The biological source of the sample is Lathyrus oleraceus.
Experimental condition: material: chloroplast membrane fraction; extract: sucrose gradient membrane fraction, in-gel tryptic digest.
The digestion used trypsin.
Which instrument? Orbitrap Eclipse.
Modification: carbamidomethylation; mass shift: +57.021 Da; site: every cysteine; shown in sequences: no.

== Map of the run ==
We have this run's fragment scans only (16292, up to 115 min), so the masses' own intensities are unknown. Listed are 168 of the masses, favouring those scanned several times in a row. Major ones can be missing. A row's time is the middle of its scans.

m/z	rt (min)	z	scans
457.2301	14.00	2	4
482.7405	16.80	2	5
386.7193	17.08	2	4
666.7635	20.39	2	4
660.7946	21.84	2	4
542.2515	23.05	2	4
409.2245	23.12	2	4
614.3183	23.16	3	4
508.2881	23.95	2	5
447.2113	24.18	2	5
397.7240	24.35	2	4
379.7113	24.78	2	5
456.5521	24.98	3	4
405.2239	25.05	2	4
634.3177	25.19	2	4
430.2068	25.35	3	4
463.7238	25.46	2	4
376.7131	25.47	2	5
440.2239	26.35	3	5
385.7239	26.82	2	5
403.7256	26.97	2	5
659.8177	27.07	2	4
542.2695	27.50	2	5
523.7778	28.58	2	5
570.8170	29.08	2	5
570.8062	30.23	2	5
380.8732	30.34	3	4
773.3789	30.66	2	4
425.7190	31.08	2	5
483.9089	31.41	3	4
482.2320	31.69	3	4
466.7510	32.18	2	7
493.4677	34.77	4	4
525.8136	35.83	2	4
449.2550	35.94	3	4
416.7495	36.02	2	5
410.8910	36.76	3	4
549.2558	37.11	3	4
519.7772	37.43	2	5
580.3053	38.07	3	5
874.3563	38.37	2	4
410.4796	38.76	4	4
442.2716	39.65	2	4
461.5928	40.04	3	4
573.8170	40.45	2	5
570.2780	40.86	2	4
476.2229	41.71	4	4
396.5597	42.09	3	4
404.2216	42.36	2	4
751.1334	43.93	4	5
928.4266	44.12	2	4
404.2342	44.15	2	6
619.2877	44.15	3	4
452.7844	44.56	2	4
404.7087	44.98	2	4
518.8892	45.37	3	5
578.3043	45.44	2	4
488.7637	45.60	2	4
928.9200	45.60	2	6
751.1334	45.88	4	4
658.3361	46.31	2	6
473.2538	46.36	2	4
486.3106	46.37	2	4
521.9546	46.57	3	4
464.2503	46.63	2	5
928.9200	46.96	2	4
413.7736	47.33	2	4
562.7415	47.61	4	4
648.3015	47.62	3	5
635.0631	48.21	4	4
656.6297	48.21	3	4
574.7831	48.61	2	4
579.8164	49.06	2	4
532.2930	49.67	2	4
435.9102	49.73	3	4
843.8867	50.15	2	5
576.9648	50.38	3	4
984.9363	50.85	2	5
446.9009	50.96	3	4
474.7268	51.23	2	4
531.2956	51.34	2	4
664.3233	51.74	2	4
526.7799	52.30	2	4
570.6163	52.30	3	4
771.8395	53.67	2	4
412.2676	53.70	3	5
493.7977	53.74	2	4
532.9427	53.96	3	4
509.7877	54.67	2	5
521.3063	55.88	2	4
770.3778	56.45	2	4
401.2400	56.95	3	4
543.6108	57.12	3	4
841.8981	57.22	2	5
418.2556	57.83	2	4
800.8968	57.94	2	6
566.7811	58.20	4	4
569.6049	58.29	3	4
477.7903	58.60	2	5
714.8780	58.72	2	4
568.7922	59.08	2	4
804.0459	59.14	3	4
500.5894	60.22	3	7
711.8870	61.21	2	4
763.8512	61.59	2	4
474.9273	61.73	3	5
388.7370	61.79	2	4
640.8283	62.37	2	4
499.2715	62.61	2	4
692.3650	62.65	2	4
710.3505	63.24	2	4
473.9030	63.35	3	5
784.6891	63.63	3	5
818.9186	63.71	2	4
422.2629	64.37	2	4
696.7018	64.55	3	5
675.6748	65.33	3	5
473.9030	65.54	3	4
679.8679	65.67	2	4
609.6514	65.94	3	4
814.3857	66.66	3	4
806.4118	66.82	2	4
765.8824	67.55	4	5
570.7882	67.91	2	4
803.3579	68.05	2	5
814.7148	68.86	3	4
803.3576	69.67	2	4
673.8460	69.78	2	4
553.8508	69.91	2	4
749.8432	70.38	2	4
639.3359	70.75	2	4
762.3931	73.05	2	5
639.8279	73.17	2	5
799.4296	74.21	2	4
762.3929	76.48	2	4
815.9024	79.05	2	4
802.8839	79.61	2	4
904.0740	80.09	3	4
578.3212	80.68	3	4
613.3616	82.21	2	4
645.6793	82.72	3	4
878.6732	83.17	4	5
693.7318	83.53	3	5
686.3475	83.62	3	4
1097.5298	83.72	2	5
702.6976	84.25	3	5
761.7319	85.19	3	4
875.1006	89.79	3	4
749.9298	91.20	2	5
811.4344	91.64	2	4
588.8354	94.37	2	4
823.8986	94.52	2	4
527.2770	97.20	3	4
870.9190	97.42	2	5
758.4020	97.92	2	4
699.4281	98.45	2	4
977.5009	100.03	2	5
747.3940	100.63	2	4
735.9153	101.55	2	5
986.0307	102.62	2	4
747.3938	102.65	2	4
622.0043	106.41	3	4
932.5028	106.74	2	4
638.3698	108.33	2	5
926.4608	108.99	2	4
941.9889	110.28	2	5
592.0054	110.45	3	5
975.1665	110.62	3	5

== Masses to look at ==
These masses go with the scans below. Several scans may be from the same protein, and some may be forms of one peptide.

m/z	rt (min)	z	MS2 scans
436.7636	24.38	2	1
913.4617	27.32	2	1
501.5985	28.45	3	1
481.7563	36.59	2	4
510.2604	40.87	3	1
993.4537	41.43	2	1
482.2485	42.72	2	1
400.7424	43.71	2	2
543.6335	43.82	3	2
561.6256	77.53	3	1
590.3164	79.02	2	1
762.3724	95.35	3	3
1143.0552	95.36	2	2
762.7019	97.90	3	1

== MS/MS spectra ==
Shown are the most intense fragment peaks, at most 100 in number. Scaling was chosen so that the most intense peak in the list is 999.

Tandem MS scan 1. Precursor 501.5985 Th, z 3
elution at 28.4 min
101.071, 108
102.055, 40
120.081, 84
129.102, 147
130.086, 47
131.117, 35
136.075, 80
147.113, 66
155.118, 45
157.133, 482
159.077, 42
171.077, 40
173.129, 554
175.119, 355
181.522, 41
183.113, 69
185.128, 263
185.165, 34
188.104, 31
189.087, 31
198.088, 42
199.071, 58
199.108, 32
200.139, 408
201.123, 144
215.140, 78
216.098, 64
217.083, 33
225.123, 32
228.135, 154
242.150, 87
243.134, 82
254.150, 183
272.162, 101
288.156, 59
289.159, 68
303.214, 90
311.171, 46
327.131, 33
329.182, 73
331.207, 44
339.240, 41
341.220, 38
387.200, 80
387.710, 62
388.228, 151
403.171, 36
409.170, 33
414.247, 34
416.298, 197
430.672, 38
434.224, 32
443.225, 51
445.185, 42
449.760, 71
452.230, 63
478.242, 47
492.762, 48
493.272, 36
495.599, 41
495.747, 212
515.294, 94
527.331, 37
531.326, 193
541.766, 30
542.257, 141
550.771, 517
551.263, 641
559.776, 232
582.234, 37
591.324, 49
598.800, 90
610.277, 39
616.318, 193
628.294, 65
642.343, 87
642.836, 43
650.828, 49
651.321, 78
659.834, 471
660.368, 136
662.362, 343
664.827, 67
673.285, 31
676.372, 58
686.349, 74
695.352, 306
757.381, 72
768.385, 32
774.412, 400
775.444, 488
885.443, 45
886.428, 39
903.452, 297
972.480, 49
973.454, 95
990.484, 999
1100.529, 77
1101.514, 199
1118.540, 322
Top candidate: LASLQSENEDLKR - confident, 99%
Source protein: Uncharacterized protein (KIW84_074098, A0A9D4VSV0)
Assignments: 990.48 y8 | 551.26 y9-NH3++ | 173.13 internal SL-CO | 550.77 y9-H2O++ | 157.13 a2 | 659.83 y11++ | 200.14 y3-NH3++ | 774.41 y6 | 175.12 y1 | 1118.54 y9 | 695.35 y12++ | 903.45 y7 | 185.13 b2 | 559.78 y9++ | 495.75 y8++ | 1101.51 y9-NH3 | 416.30 y3 | 531.33 y4 | 616.32 y10++ | 254.15 b3-H2O | 201.12 internal SL | 660.37 y5 | 101.07 Q immonium | 272.16 b3 | 973.45 y8-NH3 | 303.21 y2 | 242.15 internal LQ | 651.32 y11-NH3++ | 1100.53 y9-H2O | 686.35 y12-H2O++ | 329.18 internal SLQ | 757.38 y6-NH3 | 183.11 internal SL-H2O | 216.10 internal QS | 452.23 y7++ | 387.71 y6++ | 199.07 internal SE-H2O | 443.23 y7-H2O++ | 650.83 y11-H2O++ | 311.17 internal SLQ-H2O | 885.44 y7-H2O | 159.08 internal AS | 198.09 internal QS-H2O | 495.60 precursor-H2O+++ | 102.06 E immonium | 886.43 y7-NH3 | 217.08 internal SE | 189.09 internal SE-CO | 188.10 internal QS-CO

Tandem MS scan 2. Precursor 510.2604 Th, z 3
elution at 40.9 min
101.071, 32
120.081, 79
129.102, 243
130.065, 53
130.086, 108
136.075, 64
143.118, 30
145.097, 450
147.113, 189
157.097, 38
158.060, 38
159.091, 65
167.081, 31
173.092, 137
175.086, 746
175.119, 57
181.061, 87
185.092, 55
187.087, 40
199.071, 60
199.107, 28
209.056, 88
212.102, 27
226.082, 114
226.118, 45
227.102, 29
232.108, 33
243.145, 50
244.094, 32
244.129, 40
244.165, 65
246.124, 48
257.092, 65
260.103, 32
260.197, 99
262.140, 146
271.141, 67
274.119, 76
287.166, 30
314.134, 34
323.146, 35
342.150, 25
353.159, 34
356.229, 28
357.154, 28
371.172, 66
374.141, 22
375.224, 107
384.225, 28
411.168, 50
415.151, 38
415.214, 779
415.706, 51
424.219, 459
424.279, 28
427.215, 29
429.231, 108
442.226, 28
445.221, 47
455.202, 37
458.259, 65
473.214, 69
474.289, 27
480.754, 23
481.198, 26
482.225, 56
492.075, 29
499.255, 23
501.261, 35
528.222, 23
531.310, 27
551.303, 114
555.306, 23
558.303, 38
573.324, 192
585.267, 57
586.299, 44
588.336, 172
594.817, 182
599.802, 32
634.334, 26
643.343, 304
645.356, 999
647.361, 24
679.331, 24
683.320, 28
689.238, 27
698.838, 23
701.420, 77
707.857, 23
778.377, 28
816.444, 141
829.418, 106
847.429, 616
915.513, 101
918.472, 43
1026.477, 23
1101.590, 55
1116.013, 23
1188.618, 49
Top candidate: ENPSWVDKPSEIK - confident, 99%
Source protein: DUF220 domain-containing protein (KIW84_043673, A0A9D4XIY8)
Assignments: 643.34 y11++ | 129.10 y1-H2O | 573.32 y5 | 147.11 y1 | 594.82 y10++ | 816.44 y7 | 226.08 b2-H2O | 551.30 y9++ | 429.23 y11+++ | 130.09 y1-NH3 | 915.51 y8 | 260.20 y2 | 701.42 y6 | 371.17 internal PSW | 458.26 y8++ | 159.09 W immonium | 585.27 internal PSWVD | 1101.59 y9 | 1188.62 y10 | 586.30 y10-NH3++ | 353.16 internal PSW-H2O | 314.13 internal PSE | 244.09 b2 | 287.17 y5++ | 427.22 internal PSEI | 683.32 b12-NH3++ | 442.23 internal KPSE | 634.33 y11-H2O++ | 555.31 y5-H2O

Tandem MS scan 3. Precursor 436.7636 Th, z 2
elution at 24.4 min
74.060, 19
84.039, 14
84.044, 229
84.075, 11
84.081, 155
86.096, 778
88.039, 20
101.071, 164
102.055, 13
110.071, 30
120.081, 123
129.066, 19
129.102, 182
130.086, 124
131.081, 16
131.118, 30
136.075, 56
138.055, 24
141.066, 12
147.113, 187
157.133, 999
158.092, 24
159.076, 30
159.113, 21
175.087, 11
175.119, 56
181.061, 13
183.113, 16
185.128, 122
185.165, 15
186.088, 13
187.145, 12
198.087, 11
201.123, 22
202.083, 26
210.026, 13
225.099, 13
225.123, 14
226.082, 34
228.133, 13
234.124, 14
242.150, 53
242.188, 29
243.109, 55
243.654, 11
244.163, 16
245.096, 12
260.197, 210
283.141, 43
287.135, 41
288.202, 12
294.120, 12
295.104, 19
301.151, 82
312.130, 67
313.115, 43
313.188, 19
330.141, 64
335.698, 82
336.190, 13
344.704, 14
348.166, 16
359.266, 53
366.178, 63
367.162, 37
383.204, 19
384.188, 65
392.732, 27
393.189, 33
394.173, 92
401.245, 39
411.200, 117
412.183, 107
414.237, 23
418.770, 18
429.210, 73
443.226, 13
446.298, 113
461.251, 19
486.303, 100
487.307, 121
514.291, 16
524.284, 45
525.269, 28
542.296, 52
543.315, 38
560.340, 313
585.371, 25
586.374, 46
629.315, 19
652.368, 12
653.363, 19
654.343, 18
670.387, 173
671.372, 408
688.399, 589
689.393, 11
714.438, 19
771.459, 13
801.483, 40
Top candidate: ALQNSVLK - confident, 99%
Source protein: Fructose-bisphosphate aldolase (KIW84_065976, A0A9D4WGV9)
Assignments: 157.13 a2 | 86.10 L/I immonium | 688.40 y6 | 671.37 y6-NH3 | 560.34 y5 | 84.04 Q-NH3 immonium | 260.20 y2 | 147.11 y1 | 129.10 y1-H2O | 670.39 y6-H2O | 101.07 Q immonium | 84.08 K-NH3 immonium | 130.09 y1-NH3 | 185.13 b2 | 446.30 y4 | 301.15 internal NSV | 335.70 y6-H2O++ | 429.21 internal QNSV | 312.13 internal QNS-H2O | 330.14 internal QNS | 243.11 internal QN | 359.27 y3 | 242.15 internal LQ | 283.14 internal NSV-H2O | 801.48 y7 | 401.25 y7++ | 543.32 y5-NH3 | 242.19 y2-H2O | 392.73 y7-NH3++ | 202.08 internal NS | 414.24 internal NSVL | 313.19 b3 | 344.70 y6++ | 336.19 y6-NH3++ | 443.23 internal LQNS

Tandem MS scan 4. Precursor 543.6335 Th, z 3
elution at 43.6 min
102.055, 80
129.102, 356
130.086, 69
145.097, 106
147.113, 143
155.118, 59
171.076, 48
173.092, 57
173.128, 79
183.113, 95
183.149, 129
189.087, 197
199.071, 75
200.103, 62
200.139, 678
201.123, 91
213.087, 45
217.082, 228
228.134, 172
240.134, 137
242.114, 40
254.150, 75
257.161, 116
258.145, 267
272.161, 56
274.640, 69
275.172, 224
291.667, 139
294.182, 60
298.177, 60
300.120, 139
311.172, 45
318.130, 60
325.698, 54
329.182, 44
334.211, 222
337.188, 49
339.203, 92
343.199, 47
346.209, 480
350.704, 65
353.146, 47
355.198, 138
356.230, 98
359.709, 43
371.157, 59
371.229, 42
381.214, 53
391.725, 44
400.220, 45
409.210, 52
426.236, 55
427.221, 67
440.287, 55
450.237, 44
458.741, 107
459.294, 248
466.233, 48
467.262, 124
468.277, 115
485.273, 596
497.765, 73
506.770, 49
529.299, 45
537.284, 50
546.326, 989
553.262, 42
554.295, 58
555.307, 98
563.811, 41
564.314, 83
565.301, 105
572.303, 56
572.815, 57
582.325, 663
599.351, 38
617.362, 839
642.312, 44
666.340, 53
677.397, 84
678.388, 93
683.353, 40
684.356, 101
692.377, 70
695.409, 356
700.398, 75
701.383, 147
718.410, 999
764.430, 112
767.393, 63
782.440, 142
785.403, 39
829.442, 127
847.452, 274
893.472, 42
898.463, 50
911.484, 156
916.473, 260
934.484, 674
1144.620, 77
Top candidate: NLKEPISETASLAQK - confident, 99%
Source protein: Transmembrane protein (KIW84_071498, A0A9D4ZTS6)
Assignments: 718.41 y7 | 546.33 y5 | 617.36 y6 | 200.14 a2 | 934.48 y9 | 582.33 b5 | 485.27 b4 | 346.21 y3 | 695.41 b6 | 129.10 y1-H2O | 847.45 y8 | 258.15 y2-NH3 | 916.47 y9-H2O | 459.29 y4 | 217.08 internal SE | 275.17 y2 | 189.09 internal SE-CO | 228.13 b2 | 911.48 b8 | 701.38 y13++ | 147.11 y1 | 782.44 b7 | 300.12 internal SET-H2O | 291.67 b5++ | 355.20 internal KEP | 829.44 y8-H2O | 467.26 b4-H2O | 257.16 y2-H2O | 764.43 b7-H2O | 458.74 y9-H2O++ | 145.10 internal TA-CO | 565.30 b5-NH3 | 356.23 b3 | 183.11 internal IS-H2O | 678.39 b6-NH3 | 339.20 b3-NH3 | 201.12 internal IS | 677.40 b6-H2O | 564.31 b5-H2O | 102.06 E immonium | 173.13 internal IS-CO | 1144.62 y11 | 199.07 internal SE-H2O | 254.15 internal ASL-H2O | 700.40 y7-H2O | 497.77 b9-H2O++ | 692.38 y13-H2O++ | 130.09 y1-NH3 | 427.22 internal EPIS | 350.70 y7-H2O++ | 200.10 internal AQ | 298.18 internal PIS | 318.13 internal SET | 572.82 y11++ | 173.09 internal TA | 272.16 internal ASL | 506.77 b9++ | 337.19 internal KEP-H2O | 343.20 internal ASLA | 400.22 internal SLAQ | 529.30 y5-NH3 | 391.73 b7++ | 329.18 y3-NH3 | 359.71 y7++ | 371.23 internal LKE | 893.47 b8-H2O | 563.81 y11-H2O++ | 599.35 y6-H2O

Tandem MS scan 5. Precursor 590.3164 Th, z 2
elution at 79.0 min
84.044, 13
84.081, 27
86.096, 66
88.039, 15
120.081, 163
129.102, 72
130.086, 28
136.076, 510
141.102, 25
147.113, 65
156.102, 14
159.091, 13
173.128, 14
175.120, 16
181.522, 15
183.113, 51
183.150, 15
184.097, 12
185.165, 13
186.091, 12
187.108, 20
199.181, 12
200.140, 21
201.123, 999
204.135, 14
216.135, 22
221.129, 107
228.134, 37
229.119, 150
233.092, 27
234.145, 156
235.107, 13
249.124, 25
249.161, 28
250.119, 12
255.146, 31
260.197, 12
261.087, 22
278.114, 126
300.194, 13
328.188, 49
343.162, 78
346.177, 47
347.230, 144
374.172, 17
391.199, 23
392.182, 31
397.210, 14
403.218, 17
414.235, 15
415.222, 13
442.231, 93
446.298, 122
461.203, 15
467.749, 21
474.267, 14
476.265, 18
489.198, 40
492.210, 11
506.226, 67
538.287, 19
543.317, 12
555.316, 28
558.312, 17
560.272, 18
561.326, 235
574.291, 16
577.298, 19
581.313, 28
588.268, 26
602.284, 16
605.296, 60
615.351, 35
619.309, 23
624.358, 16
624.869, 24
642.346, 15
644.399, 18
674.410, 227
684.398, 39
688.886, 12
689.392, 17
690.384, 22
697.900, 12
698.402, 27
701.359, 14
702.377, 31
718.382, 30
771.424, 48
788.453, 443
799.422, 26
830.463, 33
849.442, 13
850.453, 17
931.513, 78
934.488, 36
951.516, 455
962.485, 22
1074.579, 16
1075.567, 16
Top candidate: DLYNIDVLSK - confident, 99%
Source protein: RCK N-terminal domain-containing protein (KIW84_063574, A0A9D4W978)
Assignments: 201.12 a2 | 136.08 Y immonium | 951.52 y8 | 788.45 y7 | 561.33 y5 | 674.41 y6 | 234.15 y2 | 229.12 b2 | 347.23 y3 | 278.11 internal YN | 446.30 y4 | 442.23 internal NIDV | 343.16 internal NID | 129.10 y1-H2O | 506.23 b4 | 86.10 L/I immonium | 147.11 y1 | 328.19 internal IDV | 771.42 y7-NH3 | 489.20 b4-NH3 | 228.13 internal NI | 934.49 y8-NH3 | 392.18 b3 | 581.31 precursor-H2O++ | 130.09 y1-NH3 | 84.08 K-NH3 immonium | 619.31 b5 | 391.20 internal LYN | 216.14 y2-H2O | 467.75 y8-NH3++ | 200.14 internal NI-CO | 476.27 y8++ | 374.17 b3-H2O | 602.28 b5-NH3 | 88.04 a1 | 415.22 internal DVLS | 300.19 internal VLS | 250.12 internal YN-CO | 543.32 y5-H2O

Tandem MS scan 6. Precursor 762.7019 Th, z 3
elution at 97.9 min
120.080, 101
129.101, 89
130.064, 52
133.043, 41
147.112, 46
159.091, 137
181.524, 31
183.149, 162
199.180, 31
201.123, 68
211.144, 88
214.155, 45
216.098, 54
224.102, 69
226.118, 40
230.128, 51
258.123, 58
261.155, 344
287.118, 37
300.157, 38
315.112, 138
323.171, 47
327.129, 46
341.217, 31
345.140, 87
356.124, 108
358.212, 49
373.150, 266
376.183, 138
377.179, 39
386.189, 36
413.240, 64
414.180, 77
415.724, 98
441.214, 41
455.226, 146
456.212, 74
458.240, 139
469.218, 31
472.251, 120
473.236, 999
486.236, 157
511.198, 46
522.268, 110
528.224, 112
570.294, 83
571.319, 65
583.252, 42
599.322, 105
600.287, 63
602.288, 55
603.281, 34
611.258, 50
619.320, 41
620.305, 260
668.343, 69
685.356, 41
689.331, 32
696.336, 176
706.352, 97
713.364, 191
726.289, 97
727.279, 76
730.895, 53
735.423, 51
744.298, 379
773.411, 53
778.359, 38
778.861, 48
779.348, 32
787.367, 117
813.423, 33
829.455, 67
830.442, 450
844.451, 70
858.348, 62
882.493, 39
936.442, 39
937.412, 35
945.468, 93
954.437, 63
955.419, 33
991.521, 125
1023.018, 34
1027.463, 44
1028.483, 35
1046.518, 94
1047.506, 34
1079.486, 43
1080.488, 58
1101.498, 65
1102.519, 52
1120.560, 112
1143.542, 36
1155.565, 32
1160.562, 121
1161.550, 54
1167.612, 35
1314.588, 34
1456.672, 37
Top candidate: WADILNPGCVNTDPIFPN[Deamidated]NK - fairly confident, 95%
Source protein: Chlorophyll a-b binding protein, chloroplastic (lhaB, Q41038)
Assignments: 473.24 y4 | 830.44 y7 | 261.16 y2 | 373.15 b3 | 620.31 y5 | 713.36 b6 | 696.34 b6-NH3 | 183.15 internal PI-CO | 486.24 b4 | 455.23 y4-H2O | 458.24 a4 | 315.11 internal PGC | 376.18 y3 | 159.09 W immonium | 1160.56 y10 | 787.37 y14++ | 528.22 internal PGCVN | 599.32 b5 | 120.08 F immonium | 415.72 y7++ | 1046.52 y9 | 945.47 y8 | 129.10 y1-H2O | 211.14 internal PI | 570.29 internal PIFPN[Deamidated] | 414.18 internal PGCV | 456.21 y4-NH3 | 413.24 internal ADIL | 258.12 b2 | 216.10 internal NT | 230.13 a2 | 358.21 internal PIF | 778.86 y14-NH3++ | 147.11 y1 | 327.13 internal PN[Deamidated]N | 1027.46 b9 | 133.04 C(cam) immonium | 300.16 internal ADI | 778.36 y14-H2O++ | 1456.67 b13 | 1143.54 y10-NH3 | 603.28 y5-NH3 | 813.42 y7-NH3 | 341.22 internal ILN

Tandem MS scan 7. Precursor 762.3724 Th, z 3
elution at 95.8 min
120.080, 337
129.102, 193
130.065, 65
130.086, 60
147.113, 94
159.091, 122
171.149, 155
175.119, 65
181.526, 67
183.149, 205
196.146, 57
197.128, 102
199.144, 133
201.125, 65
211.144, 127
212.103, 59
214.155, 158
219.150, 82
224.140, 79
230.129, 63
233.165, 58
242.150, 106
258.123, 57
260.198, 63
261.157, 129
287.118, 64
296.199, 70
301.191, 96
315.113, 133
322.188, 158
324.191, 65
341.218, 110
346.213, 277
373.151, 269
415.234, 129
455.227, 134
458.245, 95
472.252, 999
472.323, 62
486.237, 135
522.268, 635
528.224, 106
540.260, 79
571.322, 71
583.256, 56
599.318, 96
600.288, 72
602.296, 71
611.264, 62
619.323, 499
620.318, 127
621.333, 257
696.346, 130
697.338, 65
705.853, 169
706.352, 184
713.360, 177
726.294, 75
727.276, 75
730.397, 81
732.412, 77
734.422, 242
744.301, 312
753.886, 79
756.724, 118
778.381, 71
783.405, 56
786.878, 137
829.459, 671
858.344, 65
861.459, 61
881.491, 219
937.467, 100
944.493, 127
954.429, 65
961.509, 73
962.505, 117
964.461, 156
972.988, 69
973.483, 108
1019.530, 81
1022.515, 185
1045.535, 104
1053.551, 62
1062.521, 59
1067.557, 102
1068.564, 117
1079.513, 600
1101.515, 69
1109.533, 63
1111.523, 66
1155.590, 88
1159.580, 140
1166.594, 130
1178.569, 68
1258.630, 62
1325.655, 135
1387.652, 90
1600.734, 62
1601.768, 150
Relative to scan 6, this peptide measures about 0.99 Da lighter. Recurring here: scan 6's b2, b3, b4, b5, b6, y1 and y2. Shifted by that mass, divided by the ion's charge: scan 6's y4 to 472.25, y5 to 619.32, y7 to 829.46, y7++ to 415.23, y8 to 944.49.
Top candidate: WADILNPGCVNTDPIFPNNK - confident, 99%
Source protein: Chlorophyll a-b binding protein, chloroplastic (lhaB, Q41038)
Assignments: 472.25 y4 | 829.46 y7 | 619.32 y5 | 120.08 F immonium | 373.15 b3 | 129.10 y1-H2O | 713.36 b6 | 1159.58 y10 | 786.88 y14++ | 486.24 b4 | 455.23 y4-NH3 | 315.11 internal PGC | 696.35 b6-NH3 | 415.23 y7++ | 261.16 y2 | 944.49 y8 | 159.09 W immonium | 341.22 internal ILN | 528.22 internal PGCVN | 1045.54 y9 | 599.32 b5 | 147.11 y1 | 732.41 y6 | 602.30 y5-NH3 | 571.32 a5 | 230.13 a2 | 1258.63 y11 | 130.09 y1-NH3 | 258.12 b2

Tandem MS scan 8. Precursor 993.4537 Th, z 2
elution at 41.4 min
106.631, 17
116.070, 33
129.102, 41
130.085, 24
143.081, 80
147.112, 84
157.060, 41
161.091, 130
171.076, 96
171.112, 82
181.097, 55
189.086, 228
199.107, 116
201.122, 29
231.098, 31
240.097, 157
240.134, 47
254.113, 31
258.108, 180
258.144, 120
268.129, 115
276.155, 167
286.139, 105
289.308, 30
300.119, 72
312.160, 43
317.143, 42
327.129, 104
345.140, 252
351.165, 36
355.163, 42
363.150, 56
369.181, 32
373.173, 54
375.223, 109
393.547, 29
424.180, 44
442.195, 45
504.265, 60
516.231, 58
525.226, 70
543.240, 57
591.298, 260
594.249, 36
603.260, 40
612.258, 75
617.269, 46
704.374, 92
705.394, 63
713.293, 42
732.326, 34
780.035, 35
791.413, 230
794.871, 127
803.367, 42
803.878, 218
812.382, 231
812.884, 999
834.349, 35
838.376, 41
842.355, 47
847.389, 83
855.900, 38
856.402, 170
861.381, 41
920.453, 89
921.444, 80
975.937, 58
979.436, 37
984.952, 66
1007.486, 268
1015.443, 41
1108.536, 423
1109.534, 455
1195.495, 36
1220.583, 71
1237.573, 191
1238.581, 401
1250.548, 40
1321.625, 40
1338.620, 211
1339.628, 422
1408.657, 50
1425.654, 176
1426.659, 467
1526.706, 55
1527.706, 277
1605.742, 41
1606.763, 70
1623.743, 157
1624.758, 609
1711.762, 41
Top candidate: STSSPTSTETSESLSEVEK - confident, 99%
Source protein: AB hydrolase-1 domain-containing protein (KIW84_063530, A0A9D4WA28)
Assignments: 1109.53 y10 iso1 | 1108.54 y10 | 1007.49 y9 | 591.30 y5 | 345.14 b4-H2O | 812.38 y15++ | 791.41 y7 | 189.09 b2 | 1338.62 y12 | 1237.57 y11 | 258.11 b3-H2O | 1425.65 y13 | 276.16 y2 | 1623.74 y15 | 161.09 a2 | 258.14 y2-H2O | 199.11 internal PT | 268.13 internal SPT-H2O | 375.22 y3 | 286.14 internal SPT | 171.08 b2-H2O | 704.37 y6 | 920.45 y8 | 147.11 y1 | 847.39 y16-NH3++ | 171.11 internal PT-CO | 504.27 y4 | 516.23 internal PTSTE | 543.24 b6-H2O | 363.15 b4 | 1526.71 y14 | 181.10 internal PT-H2O | 373.17 internal TSSP | 442.20 b5-H2O | 803.37 y15-H2O++ | 129.10 y1-H2O | 1605.74 y15-H2O | 855.90 y16++ | 1195.50 b12 | 231.10 internal TE | 201.12 internal SL | 130.09 y1-NH3

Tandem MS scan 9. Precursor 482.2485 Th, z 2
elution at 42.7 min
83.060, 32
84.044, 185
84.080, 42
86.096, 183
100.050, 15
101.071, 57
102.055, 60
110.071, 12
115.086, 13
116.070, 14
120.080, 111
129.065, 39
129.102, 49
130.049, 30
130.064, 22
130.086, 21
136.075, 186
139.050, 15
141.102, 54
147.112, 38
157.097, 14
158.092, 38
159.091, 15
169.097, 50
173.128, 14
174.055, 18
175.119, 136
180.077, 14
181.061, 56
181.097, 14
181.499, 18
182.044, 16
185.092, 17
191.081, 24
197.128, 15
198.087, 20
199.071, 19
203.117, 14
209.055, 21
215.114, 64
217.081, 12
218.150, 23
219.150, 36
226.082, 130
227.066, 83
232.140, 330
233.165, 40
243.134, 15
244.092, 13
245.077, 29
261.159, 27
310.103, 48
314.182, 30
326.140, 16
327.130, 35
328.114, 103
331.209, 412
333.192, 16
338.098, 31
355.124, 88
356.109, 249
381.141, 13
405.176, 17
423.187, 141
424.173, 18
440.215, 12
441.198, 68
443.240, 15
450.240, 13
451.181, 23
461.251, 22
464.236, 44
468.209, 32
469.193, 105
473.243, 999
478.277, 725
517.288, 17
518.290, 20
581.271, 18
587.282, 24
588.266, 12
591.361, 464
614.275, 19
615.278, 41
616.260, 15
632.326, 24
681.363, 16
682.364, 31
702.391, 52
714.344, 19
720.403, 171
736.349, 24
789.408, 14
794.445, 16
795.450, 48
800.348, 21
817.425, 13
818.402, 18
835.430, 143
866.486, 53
Top candidate: QN[Deamidated]ELFVGR - confident, 99%
Source protein: Photosystem II 22 kDa protein, chloroplastic (KIW84_052636, A0A0N7BU01)
Assignments: 473.24 precursor-H2O++ | 478.28 y4 | 591.36 y5 | 331.21 y3 | 232.14 y2 | 356.11 b3-NH3 | 84.04 E-H2O immonium | 86.10 L/I immonium | 720.40 y6 | 835.43 y7 | 175.12 y1 | 226.08 b2-H2O | 120.08 F immonium | 469.19 b4-NH3 | 355.12 b3-H2O | 227.07 b2-NH3 | 215.11 y2-NH3 | 102.06 E immonium | 101.07 a1 | 702.39 y6-H2O | 129.10 internal VG-CO | 615.28 b5-H2O | 233.17 internal LF-CO | 158.09 y1-NH3 | 468.21 b4-H2O | 314.18 y3-NH3 | 245.08 internal N[Deamidated]E | 261.16 internal LF | 461.25 y4-NH3 | 714.34 b6-H2O | 818.40 y7-NH3 | 616.26 b5-NH3 | 243.13 internal EL | 157.10 internal VG | 817.43 y7-H2O | 244.09 b2 | 217.08 internal N[Deamidated]E-CO

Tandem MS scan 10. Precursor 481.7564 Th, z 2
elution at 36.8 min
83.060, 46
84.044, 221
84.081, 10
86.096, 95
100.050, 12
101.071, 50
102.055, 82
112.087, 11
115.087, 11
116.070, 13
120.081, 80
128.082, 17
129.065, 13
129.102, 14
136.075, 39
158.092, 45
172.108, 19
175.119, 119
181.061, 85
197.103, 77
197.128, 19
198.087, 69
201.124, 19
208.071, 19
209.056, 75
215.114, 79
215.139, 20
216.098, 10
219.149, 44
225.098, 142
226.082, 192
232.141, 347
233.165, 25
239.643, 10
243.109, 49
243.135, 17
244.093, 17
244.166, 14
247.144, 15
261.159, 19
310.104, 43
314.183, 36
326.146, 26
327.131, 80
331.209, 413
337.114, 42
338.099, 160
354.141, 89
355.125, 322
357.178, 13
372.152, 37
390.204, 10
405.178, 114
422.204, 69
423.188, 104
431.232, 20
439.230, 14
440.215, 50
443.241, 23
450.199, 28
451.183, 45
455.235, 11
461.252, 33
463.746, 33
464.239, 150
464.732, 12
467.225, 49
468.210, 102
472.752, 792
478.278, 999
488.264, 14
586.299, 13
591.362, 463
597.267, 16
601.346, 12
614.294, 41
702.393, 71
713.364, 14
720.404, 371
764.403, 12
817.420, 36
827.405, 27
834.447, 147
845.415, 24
Relative to scan 9, the neutral mass is about 0.98 Da lighter. The peaks in common include that scan's y1, y2, y3, y4, y5 and y6. Shifted by that mass: that scan's b2 to 243.11, y7 to 834.45.
Top candidate: QNELFVGR - confident, 99%
Source protein: Photosystem II 22 kDa protein, chloroplastic (KIW84_052636, A0A0N7BU01)
Assignments: 478.28 y4 | 472.75 precursor-H2O++ | 591.36 y5 | 331.21 y3 | 720.40 y6 | 232.14 y2 | 355.13 b3-NH3 | 84.04 E-H2O immonium | 226.08 b2-NH3 | 834.45 y7 | 225.10 b2-H2O | 175.12 y1 | 468.21 b4-NH3 | 86.10 L/I immonium | 354.14 b3-H2O | 102.06 E immonium | 120.08 F immonium | 215.11 a2 | 702.39 y6-H2O | 101.07 a1 | 243.11 b2 | 467.23 b4-H2O | 158.09 y1-NH3 | 219.15 internal FV-CO | 614.29 b5-H2O | 372.15 b3 | 817.42 y7-NH3 | 314.18 y3-NH3 | 461.25 y4-NH3 | 233.17 internal LF-CO | 215.14 internal EL-CO | 261.16 internal LF | 244.09 internal NE | 243.14 internal EL | 247.14 internal FV | 713.36 b6-H2O | 357.18 internal NEL | 112.09 R-NH3 immonium | 239.64 y4++ | 216.10 internal NE-CO | 390.20 internal ELF

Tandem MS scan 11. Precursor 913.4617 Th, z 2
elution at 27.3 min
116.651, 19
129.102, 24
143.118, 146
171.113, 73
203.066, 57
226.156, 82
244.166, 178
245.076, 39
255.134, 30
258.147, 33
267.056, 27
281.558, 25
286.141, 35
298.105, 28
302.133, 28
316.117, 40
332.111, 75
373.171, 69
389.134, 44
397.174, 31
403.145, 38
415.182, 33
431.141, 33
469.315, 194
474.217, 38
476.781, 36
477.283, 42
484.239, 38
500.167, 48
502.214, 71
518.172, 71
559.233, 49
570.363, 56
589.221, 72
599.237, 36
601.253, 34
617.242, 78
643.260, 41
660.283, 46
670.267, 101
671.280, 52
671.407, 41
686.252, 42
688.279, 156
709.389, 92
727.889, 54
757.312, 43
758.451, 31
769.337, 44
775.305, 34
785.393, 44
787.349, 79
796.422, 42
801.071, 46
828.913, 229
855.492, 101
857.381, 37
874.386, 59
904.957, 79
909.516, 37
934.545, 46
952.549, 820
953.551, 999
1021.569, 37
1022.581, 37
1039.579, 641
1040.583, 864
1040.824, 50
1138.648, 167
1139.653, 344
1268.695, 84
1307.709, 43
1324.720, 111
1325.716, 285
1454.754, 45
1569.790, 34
Top candidate: AVSDEGEVSPPSTTPKPK - confident, 99%
Source protein: Sugar phosphate transporter domain-containing protein (KIW84_014653, A0A9D5BNP4)
Assignments: 952.55 y9 | 1039.58 y10 | 469.32 y4 | 244.17 y2 | 1138.65 y11 | 688.28 b7 | 143.12 a2 | 1324.72 y13 | 855.49 y8 | 670.27 b7-H2O | 226.16 y2-H2O | 904.96 precursor-NH3++ | 787.35 b8 | 332.11 internal SDE | 171.11 b2 | 502.21 b5 | 373.17 b4 | 874.39 b9 | 203.07 internal SD | 570.36 y5 | 559.23 b6 | 660.28 a7 | 934.55 y9-H2O | 389.13 internal SDEG | 769.34 b8-H2O | 1307.71 y13-NH3 | 477.28 y9++ iso1 | 671.41 y6 | 316.12 internal EGE | 245.08 internal DE | 484.24 internal PPSTT | 474.22 a5 | 1022.58 y10-H2O iso1 | 1021.57 y10-H2O | 476.78 y9++ | 286.14 internal GEV | 258.15 b3 | 431.14 internal DEGE | 415.18 internal EGEV | 758.45 y7 | 298.11 internal EGE-H2O | 302.13 internal VSD | 129.10 y1-H2O

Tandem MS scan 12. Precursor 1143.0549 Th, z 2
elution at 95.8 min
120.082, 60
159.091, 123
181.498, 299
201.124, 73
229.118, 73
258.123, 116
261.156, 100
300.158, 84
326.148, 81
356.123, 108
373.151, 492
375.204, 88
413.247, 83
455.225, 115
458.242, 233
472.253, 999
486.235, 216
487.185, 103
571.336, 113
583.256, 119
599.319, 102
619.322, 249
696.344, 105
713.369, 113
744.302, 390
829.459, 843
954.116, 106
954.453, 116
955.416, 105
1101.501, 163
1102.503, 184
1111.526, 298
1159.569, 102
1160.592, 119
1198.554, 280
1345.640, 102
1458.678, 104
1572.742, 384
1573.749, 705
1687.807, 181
Same neutral mass as scan 7, in a different charge state and at about the same time. The peaks in common include that scan's b4, b5, b6, y2, y4, y5, y7 and y10.
Top candidate: WADILNPGCVNTDPIFPNNK - confident, 99%
Source protein: Chlorophyll a-b binding protein, chloroplastic (lhaB, Q41038)
Assignments: 472.25 y4 | 829.46 y7 | 1573.75 y14 iso1 | 373.15 b3 | 1572.74 y14 | 619.32 y5 | 458.24 a4 | 486.24 b4 | 159.09 W immonium | 258.12 b2 | 455.23 y4-NH3 | 713.37 b6 | 696.34 b6-NH3 | 1458.68 y13-NH3 | 1159.57 y10 | 599.32 b5 | 261.16 y2 | 375.20 y3 | 300.16 internal ADI | 326.15 internal PNN | 201.12 internal DI-CO | 229.12 internal DI | 120.08 F immonium

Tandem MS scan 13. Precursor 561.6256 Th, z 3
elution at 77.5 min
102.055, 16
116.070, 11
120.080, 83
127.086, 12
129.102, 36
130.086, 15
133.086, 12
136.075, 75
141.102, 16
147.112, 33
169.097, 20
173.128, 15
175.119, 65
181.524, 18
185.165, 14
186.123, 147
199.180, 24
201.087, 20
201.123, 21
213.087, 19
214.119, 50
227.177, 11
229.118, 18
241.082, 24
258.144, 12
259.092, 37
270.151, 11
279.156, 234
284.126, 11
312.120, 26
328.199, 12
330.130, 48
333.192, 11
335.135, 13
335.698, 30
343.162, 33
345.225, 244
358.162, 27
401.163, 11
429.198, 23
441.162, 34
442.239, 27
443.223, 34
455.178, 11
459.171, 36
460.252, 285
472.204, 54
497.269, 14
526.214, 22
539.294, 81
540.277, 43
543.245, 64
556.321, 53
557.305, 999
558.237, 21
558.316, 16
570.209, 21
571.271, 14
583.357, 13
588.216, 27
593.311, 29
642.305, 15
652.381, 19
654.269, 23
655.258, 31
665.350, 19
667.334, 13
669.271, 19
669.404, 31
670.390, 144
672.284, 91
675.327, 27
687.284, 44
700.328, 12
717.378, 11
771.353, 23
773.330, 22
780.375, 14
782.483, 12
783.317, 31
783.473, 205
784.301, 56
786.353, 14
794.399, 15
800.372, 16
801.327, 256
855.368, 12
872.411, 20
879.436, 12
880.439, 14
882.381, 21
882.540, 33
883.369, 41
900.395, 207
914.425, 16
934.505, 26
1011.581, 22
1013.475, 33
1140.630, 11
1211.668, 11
Top candidate: unknown

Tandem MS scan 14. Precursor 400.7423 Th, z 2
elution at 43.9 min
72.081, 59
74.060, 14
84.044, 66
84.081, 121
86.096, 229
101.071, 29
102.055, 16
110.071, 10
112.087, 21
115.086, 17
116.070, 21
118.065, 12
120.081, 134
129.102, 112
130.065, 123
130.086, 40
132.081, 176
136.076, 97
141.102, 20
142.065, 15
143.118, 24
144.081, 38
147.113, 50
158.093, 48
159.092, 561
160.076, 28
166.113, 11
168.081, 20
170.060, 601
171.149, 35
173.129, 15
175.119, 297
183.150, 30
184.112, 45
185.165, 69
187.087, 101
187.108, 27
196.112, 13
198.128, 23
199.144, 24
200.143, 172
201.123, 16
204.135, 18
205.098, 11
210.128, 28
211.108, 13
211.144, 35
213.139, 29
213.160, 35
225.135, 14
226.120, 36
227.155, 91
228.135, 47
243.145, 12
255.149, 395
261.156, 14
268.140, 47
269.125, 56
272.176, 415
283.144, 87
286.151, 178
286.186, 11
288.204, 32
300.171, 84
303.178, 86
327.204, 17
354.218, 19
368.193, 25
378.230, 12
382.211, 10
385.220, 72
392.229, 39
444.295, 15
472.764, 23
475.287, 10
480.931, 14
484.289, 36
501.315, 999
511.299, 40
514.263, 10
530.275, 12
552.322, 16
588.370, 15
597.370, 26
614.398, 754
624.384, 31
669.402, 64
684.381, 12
Top candidate: no confident match

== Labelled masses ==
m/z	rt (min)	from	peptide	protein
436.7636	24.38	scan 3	ALQNSVLK	Fructose-bisphosphate aldolase (A0A9D4WGV9)
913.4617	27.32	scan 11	AVSDEGEVSPPSTTPKPK	Sugar phosphate transporter domain-containing protein (A0A9D5BNP4)
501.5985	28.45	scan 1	LASLQSENEDLKR	Uncharacterized protein (A0A9D4VSV0)
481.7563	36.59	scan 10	QNELFVGR	Photosystem II 22 kDa protein, chloroplastic (A0A0N7BU01)
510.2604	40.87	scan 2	ENPSWVDKPSEIK	DUF220 domain-containing protein (A0A9D4XIY8)
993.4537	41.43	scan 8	STSSPTSTETSESLSEVEK	AB hydrolase-1 domain-containing protein (A0A9D4WA28)
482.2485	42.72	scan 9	QN[Deamidated]ELFVGR	Photosystem II 22 kDa protein, chloroplastic (A0A0N7BU01)
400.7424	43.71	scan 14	unassigned	-
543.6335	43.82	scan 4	NLKEPISETASLAQK	Transmembrane protein (A0A9D4ZTS6)
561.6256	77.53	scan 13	unassigned	-
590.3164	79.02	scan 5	DLYNIDVLSK	RCK N-terminal domain-containing protein (A0A9D4W978)
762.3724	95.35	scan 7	WADILNPGCVNTDPIFPNNK	lhaB
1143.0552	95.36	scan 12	WADILNPGCVNTDPIFPNNK	lhaB
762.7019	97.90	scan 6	WADILNPGCVNTDPIFPN[Deamidated]NK	lhaB